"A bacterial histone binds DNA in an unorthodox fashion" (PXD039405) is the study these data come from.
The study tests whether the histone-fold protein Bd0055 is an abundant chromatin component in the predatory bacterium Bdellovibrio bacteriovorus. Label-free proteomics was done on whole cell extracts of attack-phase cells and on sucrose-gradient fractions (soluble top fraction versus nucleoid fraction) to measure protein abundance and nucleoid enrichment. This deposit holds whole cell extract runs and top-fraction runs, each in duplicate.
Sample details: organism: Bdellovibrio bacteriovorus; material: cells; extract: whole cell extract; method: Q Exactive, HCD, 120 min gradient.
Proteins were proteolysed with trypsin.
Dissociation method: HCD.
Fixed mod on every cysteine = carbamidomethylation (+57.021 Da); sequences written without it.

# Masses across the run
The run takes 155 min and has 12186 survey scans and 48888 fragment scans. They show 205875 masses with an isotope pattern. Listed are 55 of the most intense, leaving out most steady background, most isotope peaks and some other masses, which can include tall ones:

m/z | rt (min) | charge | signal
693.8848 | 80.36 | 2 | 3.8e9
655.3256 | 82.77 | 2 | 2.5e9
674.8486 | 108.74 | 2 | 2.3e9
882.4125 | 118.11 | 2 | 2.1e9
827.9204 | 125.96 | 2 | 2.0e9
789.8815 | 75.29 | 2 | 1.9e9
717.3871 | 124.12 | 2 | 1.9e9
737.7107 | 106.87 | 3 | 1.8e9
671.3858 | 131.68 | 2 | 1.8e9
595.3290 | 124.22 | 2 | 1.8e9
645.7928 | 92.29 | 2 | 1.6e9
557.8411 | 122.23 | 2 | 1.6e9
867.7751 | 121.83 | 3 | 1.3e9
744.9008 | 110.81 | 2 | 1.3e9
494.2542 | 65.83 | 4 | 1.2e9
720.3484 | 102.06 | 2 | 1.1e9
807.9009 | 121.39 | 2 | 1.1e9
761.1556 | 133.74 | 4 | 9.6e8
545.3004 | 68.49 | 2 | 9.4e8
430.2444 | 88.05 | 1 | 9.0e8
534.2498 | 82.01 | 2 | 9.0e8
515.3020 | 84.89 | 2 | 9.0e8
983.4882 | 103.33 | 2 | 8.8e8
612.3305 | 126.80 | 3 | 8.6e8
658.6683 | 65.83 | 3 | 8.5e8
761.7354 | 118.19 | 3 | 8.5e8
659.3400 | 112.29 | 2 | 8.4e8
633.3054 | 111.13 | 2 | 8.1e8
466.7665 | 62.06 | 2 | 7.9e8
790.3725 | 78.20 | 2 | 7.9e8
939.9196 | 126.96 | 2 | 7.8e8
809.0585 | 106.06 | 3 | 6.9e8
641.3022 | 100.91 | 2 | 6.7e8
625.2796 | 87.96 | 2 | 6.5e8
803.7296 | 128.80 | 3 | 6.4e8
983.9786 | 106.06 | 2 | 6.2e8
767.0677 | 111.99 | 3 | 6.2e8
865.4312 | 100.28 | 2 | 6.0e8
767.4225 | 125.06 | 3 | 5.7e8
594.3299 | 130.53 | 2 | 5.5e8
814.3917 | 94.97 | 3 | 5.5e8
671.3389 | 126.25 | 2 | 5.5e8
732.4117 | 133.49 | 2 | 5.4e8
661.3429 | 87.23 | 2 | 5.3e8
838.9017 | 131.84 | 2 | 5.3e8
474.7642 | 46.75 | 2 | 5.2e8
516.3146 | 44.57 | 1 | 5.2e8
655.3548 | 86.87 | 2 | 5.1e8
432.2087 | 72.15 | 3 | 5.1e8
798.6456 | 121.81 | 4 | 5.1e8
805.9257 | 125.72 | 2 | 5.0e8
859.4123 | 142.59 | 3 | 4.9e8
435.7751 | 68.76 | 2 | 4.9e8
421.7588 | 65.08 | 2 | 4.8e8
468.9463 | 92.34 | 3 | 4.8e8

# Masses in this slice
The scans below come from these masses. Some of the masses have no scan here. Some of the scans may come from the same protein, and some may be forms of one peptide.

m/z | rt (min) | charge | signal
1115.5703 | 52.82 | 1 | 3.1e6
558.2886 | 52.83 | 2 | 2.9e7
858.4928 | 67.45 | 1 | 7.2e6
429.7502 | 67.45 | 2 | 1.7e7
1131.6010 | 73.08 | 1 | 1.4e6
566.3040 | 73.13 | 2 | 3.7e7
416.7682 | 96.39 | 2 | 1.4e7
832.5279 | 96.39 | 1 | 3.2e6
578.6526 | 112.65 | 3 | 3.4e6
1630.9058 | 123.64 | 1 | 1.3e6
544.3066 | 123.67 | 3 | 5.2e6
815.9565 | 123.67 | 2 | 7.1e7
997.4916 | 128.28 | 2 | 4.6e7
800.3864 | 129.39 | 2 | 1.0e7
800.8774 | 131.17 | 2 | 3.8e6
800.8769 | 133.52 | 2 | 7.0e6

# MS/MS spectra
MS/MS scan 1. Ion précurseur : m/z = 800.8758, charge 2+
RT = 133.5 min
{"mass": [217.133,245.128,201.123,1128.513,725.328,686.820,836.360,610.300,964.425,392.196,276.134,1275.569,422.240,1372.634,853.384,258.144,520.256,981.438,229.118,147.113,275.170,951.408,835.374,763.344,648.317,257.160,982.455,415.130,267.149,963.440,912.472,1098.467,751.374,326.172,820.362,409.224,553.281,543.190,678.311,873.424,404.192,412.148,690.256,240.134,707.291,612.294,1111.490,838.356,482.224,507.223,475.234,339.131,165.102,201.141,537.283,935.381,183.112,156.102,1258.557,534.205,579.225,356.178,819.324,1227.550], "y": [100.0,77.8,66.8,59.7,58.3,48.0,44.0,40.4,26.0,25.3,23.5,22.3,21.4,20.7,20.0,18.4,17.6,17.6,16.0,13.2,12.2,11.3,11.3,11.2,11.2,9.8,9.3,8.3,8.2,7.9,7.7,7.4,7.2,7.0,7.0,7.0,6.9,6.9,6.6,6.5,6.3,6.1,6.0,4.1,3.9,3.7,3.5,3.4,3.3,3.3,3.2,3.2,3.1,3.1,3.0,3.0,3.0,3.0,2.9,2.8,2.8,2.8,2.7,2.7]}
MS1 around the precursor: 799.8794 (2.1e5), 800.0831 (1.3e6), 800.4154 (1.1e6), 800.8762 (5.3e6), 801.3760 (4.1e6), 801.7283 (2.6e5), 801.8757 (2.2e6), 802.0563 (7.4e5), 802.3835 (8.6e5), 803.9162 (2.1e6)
Possible peptides:
1. DIPFFQQN[+0.9840]GMFQK (0.99)
From: Uncharacterized protein (Bd2456, Q6MKE2)
Interpreted peaks:
internal PF-CO 217.133
internal PF 245.128
a2 201.123
y9 1128.513
y6 725.328
y11^2+ 686.820
y7-NH3 836.360
y5 610.300
y8-NH3 964.425
internal PFF 392.196
internal FQ 276.134
y10 1275.569
y3 422.240
y11 1372.634
y7 853.384
y2-NH3 258.144
internal PFFQ 520.256
y8 981.438
b2 229.118
y1 147.113
y2 275.170
internal PFFQQN[+0.9840] 763.344
internal PFFQQ 648.317
y2-H2O 257.160
b3 326.172
y4 553.281
y11-NH3^2+ 678.311
internal FQQ 404.192
y9-NH3 1111.490
y10-NH3 1258.557

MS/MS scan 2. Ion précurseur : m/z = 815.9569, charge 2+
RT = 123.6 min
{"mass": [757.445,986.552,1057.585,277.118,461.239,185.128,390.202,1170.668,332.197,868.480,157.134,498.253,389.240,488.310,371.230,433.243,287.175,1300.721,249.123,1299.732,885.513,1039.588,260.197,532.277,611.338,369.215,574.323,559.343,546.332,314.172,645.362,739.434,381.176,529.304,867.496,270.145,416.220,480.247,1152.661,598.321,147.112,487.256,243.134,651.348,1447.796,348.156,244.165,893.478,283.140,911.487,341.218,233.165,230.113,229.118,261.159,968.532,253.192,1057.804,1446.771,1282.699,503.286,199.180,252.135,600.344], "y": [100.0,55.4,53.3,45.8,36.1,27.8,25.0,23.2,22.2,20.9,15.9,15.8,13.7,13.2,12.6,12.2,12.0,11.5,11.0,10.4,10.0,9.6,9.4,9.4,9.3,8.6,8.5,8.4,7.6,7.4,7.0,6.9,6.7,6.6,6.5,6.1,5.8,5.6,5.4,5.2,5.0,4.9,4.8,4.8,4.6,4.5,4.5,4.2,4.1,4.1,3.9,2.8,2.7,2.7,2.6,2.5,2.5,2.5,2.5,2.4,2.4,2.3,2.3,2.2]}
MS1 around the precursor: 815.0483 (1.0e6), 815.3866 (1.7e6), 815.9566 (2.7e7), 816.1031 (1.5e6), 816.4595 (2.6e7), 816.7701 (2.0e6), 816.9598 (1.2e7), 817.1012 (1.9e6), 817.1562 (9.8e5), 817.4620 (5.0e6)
Possible peptides:
1. ALFELATQPTAVELK (0.99)
From: Uncharacterized protein (Bd2456, Q6MKE2)
Interpreted peaks:
y7 757.445
y9 986.552
y10 1057.585
internal FE 277.118
b4 461.239
b2 185.128
internal LFE 390.202
y11 1170.668
b3 332.197
y8-NH3 868.480
a2 157.134
internal PTAVE 498.253
y3 389.240
y4 488.310
y3-H2O 371.230
a4 433.243
internal FE-CO 249.123
y12 1299.732
y8 885.513
y10-H2O 1039.588
y2 260.197
internal PTAVEL 611.338
internal PTAV 369.215
b5 574.323
y5 559.343
a5 546.332
internal ELA 314.172
b6 645.362
y7-H2O 739.434
y10^2+ 529.304
y8-H2O 867.496
internal PTA 270.145
y11-H2O 1152.661
y1 147.112
internal EL 243.134
internal LF-CO 233.165
internal TQ 230.113
internal VE 229.118
internal LF 261.159
y9-H2O 968.532
y13 1446.771
y12-NH3 1282.699
internal LFEL 503.286
internal PTA-H2O 252.135

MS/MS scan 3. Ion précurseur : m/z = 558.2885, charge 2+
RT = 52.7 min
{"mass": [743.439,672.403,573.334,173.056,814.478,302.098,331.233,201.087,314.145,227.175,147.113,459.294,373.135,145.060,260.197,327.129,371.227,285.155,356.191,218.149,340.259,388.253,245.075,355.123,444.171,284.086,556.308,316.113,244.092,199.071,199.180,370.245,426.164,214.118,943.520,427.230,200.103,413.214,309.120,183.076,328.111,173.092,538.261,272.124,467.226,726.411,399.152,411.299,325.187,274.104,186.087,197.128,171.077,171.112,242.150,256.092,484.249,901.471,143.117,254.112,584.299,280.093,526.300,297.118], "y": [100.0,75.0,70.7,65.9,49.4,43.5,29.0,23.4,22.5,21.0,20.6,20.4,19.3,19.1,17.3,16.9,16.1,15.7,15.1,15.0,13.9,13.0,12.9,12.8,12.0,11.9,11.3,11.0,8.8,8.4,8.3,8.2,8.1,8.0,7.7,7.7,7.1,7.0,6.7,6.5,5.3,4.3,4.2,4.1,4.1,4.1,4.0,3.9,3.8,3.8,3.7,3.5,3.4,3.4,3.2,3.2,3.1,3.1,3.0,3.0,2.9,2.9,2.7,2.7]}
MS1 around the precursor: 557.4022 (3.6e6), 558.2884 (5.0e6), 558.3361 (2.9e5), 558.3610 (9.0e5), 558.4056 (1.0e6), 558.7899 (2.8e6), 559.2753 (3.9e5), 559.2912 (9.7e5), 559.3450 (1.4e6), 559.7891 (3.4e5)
Possible peptides:
1. GDEAAVNAQLK (0.99)
From: Uncharacterized protein (Bd2456, Q6MKE2)
Interpreted peaks:
y7 743.439
y6 672.403
y5 573.334
b2 173.056
y8 814.478
b3 302.098
internal EA 201.087
internal NAQ 314.145
y1 147.113
y4 459.294
b4 373.135
a2 145.060
y2 260.197
y3-NH3 371.227
internal AVN 285.155
internal AAVN 356.191
y3 388.253
internal DE 245.075
b4-H2O 355.123
b5 444.171
b3-H2O 284.086
y5-NH3 556.308
internal DEA 316.113
y3-H2O 370.245
b5-H2O 426.164
internal VN 214.118
y9 943.520
internal NAQL 427.230
internal AQ 200.103
internal VNAQ 413.214
internal EA-H2O 183.076
internal EA-CO 173.092
internal EAA 272.124
y7-NH3 726.411
a3 274.104
internal NA 186.087
internal AV 171.112
internal QL 242.150
internal AV-CO 143.117
internal EAA-H2O 254.112

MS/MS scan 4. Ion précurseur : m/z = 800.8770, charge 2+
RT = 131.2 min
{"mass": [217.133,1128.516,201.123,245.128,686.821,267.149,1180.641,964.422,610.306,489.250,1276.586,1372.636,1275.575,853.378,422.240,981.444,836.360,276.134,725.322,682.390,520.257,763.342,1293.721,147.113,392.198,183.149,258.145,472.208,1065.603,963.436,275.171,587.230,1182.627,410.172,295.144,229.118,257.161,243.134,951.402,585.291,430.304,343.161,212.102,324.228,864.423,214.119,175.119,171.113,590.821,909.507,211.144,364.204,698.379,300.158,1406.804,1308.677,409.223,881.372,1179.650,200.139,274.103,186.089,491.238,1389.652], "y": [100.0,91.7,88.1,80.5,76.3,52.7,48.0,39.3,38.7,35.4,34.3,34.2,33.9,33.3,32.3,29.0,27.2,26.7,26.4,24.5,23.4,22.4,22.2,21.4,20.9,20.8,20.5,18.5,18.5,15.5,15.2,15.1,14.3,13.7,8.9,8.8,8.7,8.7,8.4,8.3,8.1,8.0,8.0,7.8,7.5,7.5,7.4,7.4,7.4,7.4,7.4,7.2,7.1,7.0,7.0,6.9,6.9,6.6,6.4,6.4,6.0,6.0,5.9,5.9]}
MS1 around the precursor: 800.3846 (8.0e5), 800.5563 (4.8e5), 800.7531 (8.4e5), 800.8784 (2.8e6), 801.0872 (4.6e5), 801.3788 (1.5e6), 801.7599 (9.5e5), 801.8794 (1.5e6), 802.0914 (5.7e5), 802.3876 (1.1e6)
Same precursor as scan 1, but 2 min earlier. Shared peaks include scan 1's y5, y6, y7, y8, y9, y10, y11 and y11^2+.
Possible peptides:
1. DIPFFQQN[+0.9840]GMFQK (0.99)
From: Uncharacterized protein (Bd2456, Q6MKE2)
Interpreted peaks:
internal PF-CO 217.133
y9 1128.516
a2 201.123
internal PF 245.128
y11^2+ 686.821
internal FF-CO 267.149
y8-NH3 964.422
y5 610.306
y10 isotope 1276.586
y11 1372.636
y10 1275.575
y7 853.378
y3 422.240
y8 981.444
y7-NH3 836.360
internal FQ 276.134
y6 725.322
internal PFFQ 520.257
internal PFFQQN[+0.9840] 763.342
y1 147.113
internal PFF 392.198
internal IP-CO 183.149
y2-NH3 258.145
y2 275.171
internal FF 295.144
b2 229.118
y2-H2O 257.161
internal IP 211.144

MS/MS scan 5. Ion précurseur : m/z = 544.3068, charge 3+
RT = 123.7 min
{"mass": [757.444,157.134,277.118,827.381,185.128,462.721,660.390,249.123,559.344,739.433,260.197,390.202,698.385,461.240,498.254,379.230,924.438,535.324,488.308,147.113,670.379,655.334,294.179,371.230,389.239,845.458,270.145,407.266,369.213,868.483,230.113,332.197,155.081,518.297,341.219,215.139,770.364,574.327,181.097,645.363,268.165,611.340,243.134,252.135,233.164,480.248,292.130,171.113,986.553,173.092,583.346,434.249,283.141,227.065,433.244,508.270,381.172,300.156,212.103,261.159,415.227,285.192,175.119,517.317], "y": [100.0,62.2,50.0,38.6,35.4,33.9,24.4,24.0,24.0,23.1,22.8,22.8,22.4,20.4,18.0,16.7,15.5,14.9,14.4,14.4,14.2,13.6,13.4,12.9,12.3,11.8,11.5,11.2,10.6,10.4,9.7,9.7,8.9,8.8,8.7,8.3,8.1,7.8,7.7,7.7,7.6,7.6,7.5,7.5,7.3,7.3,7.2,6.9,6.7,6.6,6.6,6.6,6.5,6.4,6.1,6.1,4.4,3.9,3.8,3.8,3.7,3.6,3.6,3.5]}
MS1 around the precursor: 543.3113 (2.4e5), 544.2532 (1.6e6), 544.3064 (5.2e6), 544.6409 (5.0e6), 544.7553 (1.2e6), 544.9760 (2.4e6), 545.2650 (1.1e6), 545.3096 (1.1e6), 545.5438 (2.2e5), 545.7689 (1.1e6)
The same neutral mass as scan 2, in a different charge state and at about the same time. The peaks in common include scan 2's b6, y1, y2, y3, y4, y5, y7 and y9.
Possible peptides:
1. ALFELATQPTAVELK (0.99)
From: Uncharacterized protein (Bd2456, Q6MKE2)
Interpreted peaks:
y7 757.444
a2 157.134
internal FE 277.118
b2 185.128
y6 660.390
internal FE-CO 249.123
y5 559.344
y7-H2O 739.433
y2 260.197
internal LFE 390.202
b4 461.240
internal PTAVE 498.254
y7^2+ 379.230
y4 488.308
y1 147.113
y3-H2O 371.230
y3 389.239
internal PTA 270.145
internal PTAV 369.213
y8-NH3 868.483
internal TQ 230.113
b3 332.197
internal AT-H2O 155.081
internal EL-CO 215.139
b5 574.327
b6 645.363
internal PTAVEL 611.340
internal EL 243.134
internal PTA-H2O 252.135
internal LF-CO 233.164
internal AV 171.113
y9 986.553
internal AT 173.092
y8-H2O^2+ 434.249
a4 433.244
internal AVE 300.156
internal TQ-H2O 212.103
internal LF 261.159
Looks chimeric with: YPGDFFWR, 2+, precursor 544.25. Ions: y1 175.119, y3 508.270, y4 655.334, y5 770.364, y6 827.381, y7 924.438

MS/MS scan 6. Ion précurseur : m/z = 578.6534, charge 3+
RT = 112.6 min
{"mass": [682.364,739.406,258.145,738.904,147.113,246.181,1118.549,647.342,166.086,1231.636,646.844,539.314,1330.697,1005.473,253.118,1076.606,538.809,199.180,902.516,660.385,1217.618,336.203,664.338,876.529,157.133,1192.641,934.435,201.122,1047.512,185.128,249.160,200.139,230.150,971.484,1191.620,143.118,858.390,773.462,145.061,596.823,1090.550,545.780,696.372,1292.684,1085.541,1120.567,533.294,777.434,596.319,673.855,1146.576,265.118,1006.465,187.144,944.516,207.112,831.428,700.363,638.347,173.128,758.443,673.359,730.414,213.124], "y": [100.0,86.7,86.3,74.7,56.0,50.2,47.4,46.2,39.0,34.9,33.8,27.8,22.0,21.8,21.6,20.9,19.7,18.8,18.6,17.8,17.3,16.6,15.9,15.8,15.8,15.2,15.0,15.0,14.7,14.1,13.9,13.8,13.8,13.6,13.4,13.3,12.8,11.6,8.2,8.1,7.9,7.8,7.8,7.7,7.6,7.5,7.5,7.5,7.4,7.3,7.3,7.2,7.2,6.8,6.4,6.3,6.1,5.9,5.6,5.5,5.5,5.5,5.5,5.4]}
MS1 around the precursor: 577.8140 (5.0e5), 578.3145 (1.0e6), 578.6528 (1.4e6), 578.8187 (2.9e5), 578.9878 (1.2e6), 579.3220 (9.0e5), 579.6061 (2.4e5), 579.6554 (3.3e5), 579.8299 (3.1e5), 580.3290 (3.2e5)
Possible peptides:
1. SGILATDAEVRDFIVK (0.99)
From: Uncharacterized protein (Bd2456, Q6MKE2)
Interpreted peaks:
y12^2+ 682.364
y13^2+ isotope 739.406
b3 258.145
y13^2+ 738.904
y1 147.113
y2 246.181
y11^2+ isotope 647.342
y11^2+ 646.844
y9 1076.606
y9^2+ 538.809
y7 876.529
internal LA-CO 157.133
internal LA 185.128
a3 230.150
b2 145.061
y10^2+ isotope 596.823
y11 1292.684
y10^2+ 596.319
y12-NH3^2+ 673.855
y12-H2O^2+ 673.359

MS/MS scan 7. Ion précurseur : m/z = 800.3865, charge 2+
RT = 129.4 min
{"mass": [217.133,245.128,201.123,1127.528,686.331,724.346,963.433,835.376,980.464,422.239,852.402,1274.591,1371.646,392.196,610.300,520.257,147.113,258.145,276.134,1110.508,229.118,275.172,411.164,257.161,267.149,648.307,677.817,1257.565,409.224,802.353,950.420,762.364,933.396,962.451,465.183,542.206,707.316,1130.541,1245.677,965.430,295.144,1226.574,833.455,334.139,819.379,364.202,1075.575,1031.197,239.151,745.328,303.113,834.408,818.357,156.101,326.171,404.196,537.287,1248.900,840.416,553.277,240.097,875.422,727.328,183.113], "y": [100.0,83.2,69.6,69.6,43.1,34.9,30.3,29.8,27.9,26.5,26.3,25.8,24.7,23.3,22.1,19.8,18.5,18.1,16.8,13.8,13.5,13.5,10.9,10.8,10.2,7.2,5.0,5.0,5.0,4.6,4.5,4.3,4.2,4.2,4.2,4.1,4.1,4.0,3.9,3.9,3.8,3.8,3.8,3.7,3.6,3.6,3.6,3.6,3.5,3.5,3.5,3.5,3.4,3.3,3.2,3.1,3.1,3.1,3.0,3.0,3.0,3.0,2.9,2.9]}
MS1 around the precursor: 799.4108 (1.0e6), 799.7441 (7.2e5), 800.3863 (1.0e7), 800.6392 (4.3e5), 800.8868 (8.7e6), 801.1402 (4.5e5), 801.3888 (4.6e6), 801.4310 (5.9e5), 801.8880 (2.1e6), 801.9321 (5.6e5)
Against scan 1, the neutral mass is about 0.98 Da lighter. Shared peaks include that scan's b2, b3, y1, y2, y3, y4 and y5. Moved by the same mass: that scan's y6 to 724.346, y7 to 852.402, y8 to 980.464, y9 to 1127.528, y10 to 1274.591.
Possible peptides:
1. DIPFFQQNGMFQK (0.99)
From: Uncharacterized protein (Bd2456, Q6MKE2)
Interpreted peaks:
internal PF-CO 217.133
internal PF 245.128
a2 201.123
y9 1127.528
y11^2+ 686.331
y6 724.346
y8-NH3 963.433
y7-NH3 835.376
y8 980.464
y3 422.239
y7 852.402
y10 1274.591
y11 1371.646
internal PFF 392.196
y5 610.300
internal PFFQ 520.257
y1 147.113
y2-NH3 258.145
internal FQ 276.134
y9-NH3 1110.508
b2 229.118
y2 275.172
y2-H2O 257.161
internal FF-CO 267.149
y11-NH3^2+ 677.817
y10-NH3 1257.565
y6-NH3 707.316
internal FF 295.144
internal NGM 303.113
b3 326.171
y4 553.277

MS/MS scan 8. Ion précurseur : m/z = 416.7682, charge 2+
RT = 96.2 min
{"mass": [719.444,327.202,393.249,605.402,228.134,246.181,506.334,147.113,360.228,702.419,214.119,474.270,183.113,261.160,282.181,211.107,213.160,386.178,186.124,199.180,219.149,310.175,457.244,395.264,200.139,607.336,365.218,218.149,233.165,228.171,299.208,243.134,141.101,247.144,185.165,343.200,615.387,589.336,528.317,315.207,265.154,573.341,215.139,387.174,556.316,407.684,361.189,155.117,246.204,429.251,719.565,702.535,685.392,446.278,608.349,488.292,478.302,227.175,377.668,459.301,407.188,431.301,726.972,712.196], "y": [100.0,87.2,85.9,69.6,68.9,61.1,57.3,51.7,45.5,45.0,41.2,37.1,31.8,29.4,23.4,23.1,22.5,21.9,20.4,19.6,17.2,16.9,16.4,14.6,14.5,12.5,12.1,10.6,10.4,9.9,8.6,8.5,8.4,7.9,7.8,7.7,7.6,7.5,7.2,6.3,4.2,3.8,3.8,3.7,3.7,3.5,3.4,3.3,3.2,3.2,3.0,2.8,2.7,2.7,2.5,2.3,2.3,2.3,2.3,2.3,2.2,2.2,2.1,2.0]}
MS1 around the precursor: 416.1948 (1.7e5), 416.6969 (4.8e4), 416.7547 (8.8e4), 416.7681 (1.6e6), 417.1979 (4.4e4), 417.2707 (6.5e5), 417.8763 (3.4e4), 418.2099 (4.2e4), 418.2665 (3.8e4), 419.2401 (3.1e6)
Possible peptides:
1. INVLFVK (0.99)
From: Uncharacterized protein (Bd2456, Q6MKE2)
Interpreted peaks:
y6 719.444
b3 327.202
y3 393.249
y5 605.402
b2 228.134
y2 246.181
y4 506.334
y1 147.113
y6^2+ 360.228
y6-NH3 702.419
internal NV 214.119
internal NVLF 474.270
internal LF 261.160
b2-NH3 211.107
internal VL 213.160
internal NV-CO 186.124
internal FV-CO 219.149
b3-NH3 310.175
a2 200.139
internal LF-CO 233.165
y2-H2O 228.171
a3 299.208
internal FV 247.144
internal VL-CO 185.165

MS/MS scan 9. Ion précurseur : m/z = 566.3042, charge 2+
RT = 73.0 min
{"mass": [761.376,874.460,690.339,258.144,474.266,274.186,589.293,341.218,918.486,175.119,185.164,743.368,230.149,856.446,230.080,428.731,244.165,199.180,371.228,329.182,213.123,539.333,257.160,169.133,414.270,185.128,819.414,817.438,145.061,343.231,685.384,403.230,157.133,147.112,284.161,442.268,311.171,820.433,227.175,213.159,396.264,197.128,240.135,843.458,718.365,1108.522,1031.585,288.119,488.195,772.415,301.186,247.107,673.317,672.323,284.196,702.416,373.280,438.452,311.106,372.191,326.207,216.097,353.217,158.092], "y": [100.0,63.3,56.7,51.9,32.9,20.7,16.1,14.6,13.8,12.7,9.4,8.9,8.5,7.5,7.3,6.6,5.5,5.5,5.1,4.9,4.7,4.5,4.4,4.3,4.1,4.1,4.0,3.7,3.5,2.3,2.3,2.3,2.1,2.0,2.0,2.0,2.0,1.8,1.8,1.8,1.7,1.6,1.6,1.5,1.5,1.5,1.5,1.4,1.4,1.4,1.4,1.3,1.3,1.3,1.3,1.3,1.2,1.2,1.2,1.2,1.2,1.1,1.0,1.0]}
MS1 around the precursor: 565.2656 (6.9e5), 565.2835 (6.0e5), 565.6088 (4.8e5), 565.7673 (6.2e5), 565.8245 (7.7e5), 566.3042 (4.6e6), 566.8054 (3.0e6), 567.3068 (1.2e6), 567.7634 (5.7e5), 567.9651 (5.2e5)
Against scan 6, the neutral mass is about 602.34 Da lighter. Recurring here: that scan's b2 and b3. Shifted by that mass: scan 6's y7 to 274.186 (y2 here), y9 to 474.266 (y4 here), y11 to 690.339 (y6 here).
Possible peptides:
1. SGILATDAEVR (0.99)
From: Uncharacterized protein (Bd2456, Q6MKE2)
Interpreted peaks:
y7 761.376
y8 874.460
y6 690.339
b3 258.144
y4 474.266
y2 274.186
y5 589.293
y1 175.119
y7-H2O 743.368
a3 230.149
y8-H2O 856.446
y8-H2O^2+ 428.731
internal IL-CO 199.180
b4 371.228
y2-NH3 257.160
a5 414.270
internal LA 185.128
b2 145.061
a4 343.231
y3 403.230
internal LA-CO 157.133
b5 442.268
internal IL 227.175
b3-H2O 240.135
internal ATD 288.119
y6-NH3 673.317
y6-H2O 672.323
internal GIL 284.196
b4-H2O 353.217
y1-NH3 158.092
Looks chimeric with: VLTDNSQILK, 2+, precursor 565.82. Ions: y1 147.112, b2 213.159, y3 373.280, y6 702.416, y7 817.438, y8 918.486

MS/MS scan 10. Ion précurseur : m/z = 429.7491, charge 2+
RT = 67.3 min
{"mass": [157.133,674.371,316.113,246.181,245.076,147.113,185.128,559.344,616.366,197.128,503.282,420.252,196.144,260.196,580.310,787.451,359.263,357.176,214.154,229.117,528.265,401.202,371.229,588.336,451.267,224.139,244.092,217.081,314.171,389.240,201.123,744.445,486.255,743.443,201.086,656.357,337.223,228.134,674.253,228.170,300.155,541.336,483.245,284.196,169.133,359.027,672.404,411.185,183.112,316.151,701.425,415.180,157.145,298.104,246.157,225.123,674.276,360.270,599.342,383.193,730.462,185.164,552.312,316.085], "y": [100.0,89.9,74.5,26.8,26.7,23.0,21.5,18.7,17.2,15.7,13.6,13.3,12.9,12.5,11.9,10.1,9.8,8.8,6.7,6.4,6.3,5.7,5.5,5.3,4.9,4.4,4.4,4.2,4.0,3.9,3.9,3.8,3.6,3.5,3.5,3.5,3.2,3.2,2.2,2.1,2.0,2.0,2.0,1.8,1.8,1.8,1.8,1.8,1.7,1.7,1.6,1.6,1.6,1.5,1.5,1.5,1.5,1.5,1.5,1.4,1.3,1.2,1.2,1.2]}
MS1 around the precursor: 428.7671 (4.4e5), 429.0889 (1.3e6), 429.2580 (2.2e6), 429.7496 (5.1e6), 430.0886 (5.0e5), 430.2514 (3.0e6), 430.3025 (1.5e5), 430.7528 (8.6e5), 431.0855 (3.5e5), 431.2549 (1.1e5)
Possible peptides:
1. ALDEALVK (0.99)
From: Uncharacterized protein (Bd2456, Q6MKE2)
Interpreted peaks:
a2 157.133
y6 674.371
internal DEA 316.113
y2 246.181
internal DE 245.076
y1 147.113
b2 185.128
y5 559.344
y7 787.451
y3 359.263
internal LD 229.117
internal DE-CO 217.081
internal EAL 314.171
internal LD-CO 201.123
internal EA 201.086
y6-H2O 656.357
y2-H2O 228.170
b3 300.155
y5-H2O 541.336
internal ALV 284.196
b4-H2O 411.185
internal DEA-H2O 298.104

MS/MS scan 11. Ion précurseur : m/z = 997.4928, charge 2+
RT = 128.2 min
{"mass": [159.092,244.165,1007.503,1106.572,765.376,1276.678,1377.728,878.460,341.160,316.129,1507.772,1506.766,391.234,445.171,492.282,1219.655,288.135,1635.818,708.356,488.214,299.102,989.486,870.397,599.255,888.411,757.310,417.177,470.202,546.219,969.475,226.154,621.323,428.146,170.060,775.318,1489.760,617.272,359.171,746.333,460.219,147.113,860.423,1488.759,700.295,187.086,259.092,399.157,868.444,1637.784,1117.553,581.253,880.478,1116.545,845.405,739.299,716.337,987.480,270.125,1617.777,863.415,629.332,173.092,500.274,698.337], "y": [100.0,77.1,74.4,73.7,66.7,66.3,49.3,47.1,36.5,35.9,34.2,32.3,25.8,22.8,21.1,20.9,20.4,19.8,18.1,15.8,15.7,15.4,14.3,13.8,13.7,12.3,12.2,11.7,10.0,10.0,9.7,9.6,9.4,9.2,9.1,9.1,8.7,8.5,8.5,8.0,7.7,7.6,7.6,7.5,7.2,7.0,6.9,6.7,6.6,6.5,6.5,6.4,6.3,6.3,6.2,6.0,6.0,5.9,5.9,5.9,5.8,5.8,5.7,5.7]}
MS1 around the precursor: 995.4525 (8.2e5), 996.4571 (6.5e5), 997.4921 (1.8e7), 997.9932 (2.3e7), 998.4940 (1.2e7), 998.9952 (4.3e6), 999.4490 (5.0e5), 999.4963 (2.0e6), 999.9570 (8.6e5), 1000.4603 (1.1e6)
Possible peptides:
1. ATWEETGLVELGSETFPK (0.99)
From: Uncharacterized protein (Bd2456, Q6MKE2)
Interpreted peaks:
imm(W) 159.092
y2 244.165
y9 1007.503
y10 1106.572
y7 765.376
y12 1276.678
y13 1377.728
y8 878.460
b3-H2O 341.160
internal WE 316.129
y14 isotope 1507.772
y14 1506.766
y3 391.234
internal WEE 445.171
y4 492.282
y11 1219.655
internal TW 288.135
y15 1635.818
y6 708.356
b4 488.214
y9-H2O 989.486
b8-H2O 870.397
b8 888.411
b7-H2O 757.310
internal TWE 417.177
b4-H2O 470.202
internal TWEE 546.219
b9-H2O 969.475
y2-H2O 226.154
y5 621.323
b7 775.318
y14-H2O isotope 1489.760
b3 359.171
a4 460.219
y1 147.113
y14-H2O 1488.759
b6-H2O 700.295
internal EE 259.092
b9 987.480
internal TW-H2O 270.125
b2 173.092

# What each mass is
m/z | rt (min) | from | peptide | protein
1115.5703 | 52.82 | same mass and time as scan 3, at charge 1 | GDEAAVNAQLK | Uncharacterized protein (Q6MKE2)
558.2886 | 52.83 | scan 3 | GDEAAVNAQLK | Uncharacterized protein (Q6MKE2)
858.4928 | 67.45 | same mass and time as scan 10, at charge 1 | ALDEALVK | Uncharacterized protein (Q6MKE2)
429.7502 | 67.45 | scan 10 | ALDEALVK | Uncharacterized protein (Q6MKE2)
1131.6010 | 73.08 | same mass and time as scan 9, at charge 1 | SGILATDAEVR | Uncharacterized protein (Q6MKE2)
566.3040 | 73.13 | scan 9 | SGILATDAEVR | Uncharacterized protein (Q6MKE2)
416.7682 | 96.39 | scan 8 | INVLFVK | Uncharacterized protein (Q6MKE2)
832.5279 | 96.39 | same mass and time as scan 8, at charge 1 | INVLFVK | Uncharacterized protein (Q6MKE2)
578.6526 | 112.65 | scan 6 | SGILATDAEVRDFIVK | Uncharacterized protein (Q6MKE2)
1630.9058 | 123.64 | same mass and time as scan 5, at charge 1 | ALFELATQPTAVELK | Uncharacterized protein (Q6MKE2)
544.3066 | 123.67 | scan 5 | ALFELATQPTAVELK | Uncharacterized protein (Q6MKE2)
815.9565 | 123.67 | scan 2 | ALFELATQPTAVELK | Uncharacterized protein (Q6MKE2)
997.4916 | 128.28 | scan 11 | ATWEETGLVELGSETFPK | Uncharacterized protein (Q6MKE2)
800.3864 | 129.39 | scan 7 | DIPFFQQNGMFQK | Uncharacterized protein (Q6MKE2)
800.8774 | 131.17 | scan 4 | DIPFFQQN[+0.9840]GMFQK | Uncharacterized protein (Q6MKE2)
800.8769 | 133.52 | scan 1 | DIPFFQQN[+0.9840]GMFQK | Uncharacterized protein (Q6MKE2)

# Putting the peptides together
- Scans 1, 2, 3, 4, 5, 6, 7, 8, 9, 10 and 11: 8 peptides of Uncharacterized protein (Bd2456, Q6MKE2). These scans cover residues 109-137, 169-183, 193-199, 220-238 and 242-259 of its 345 residues.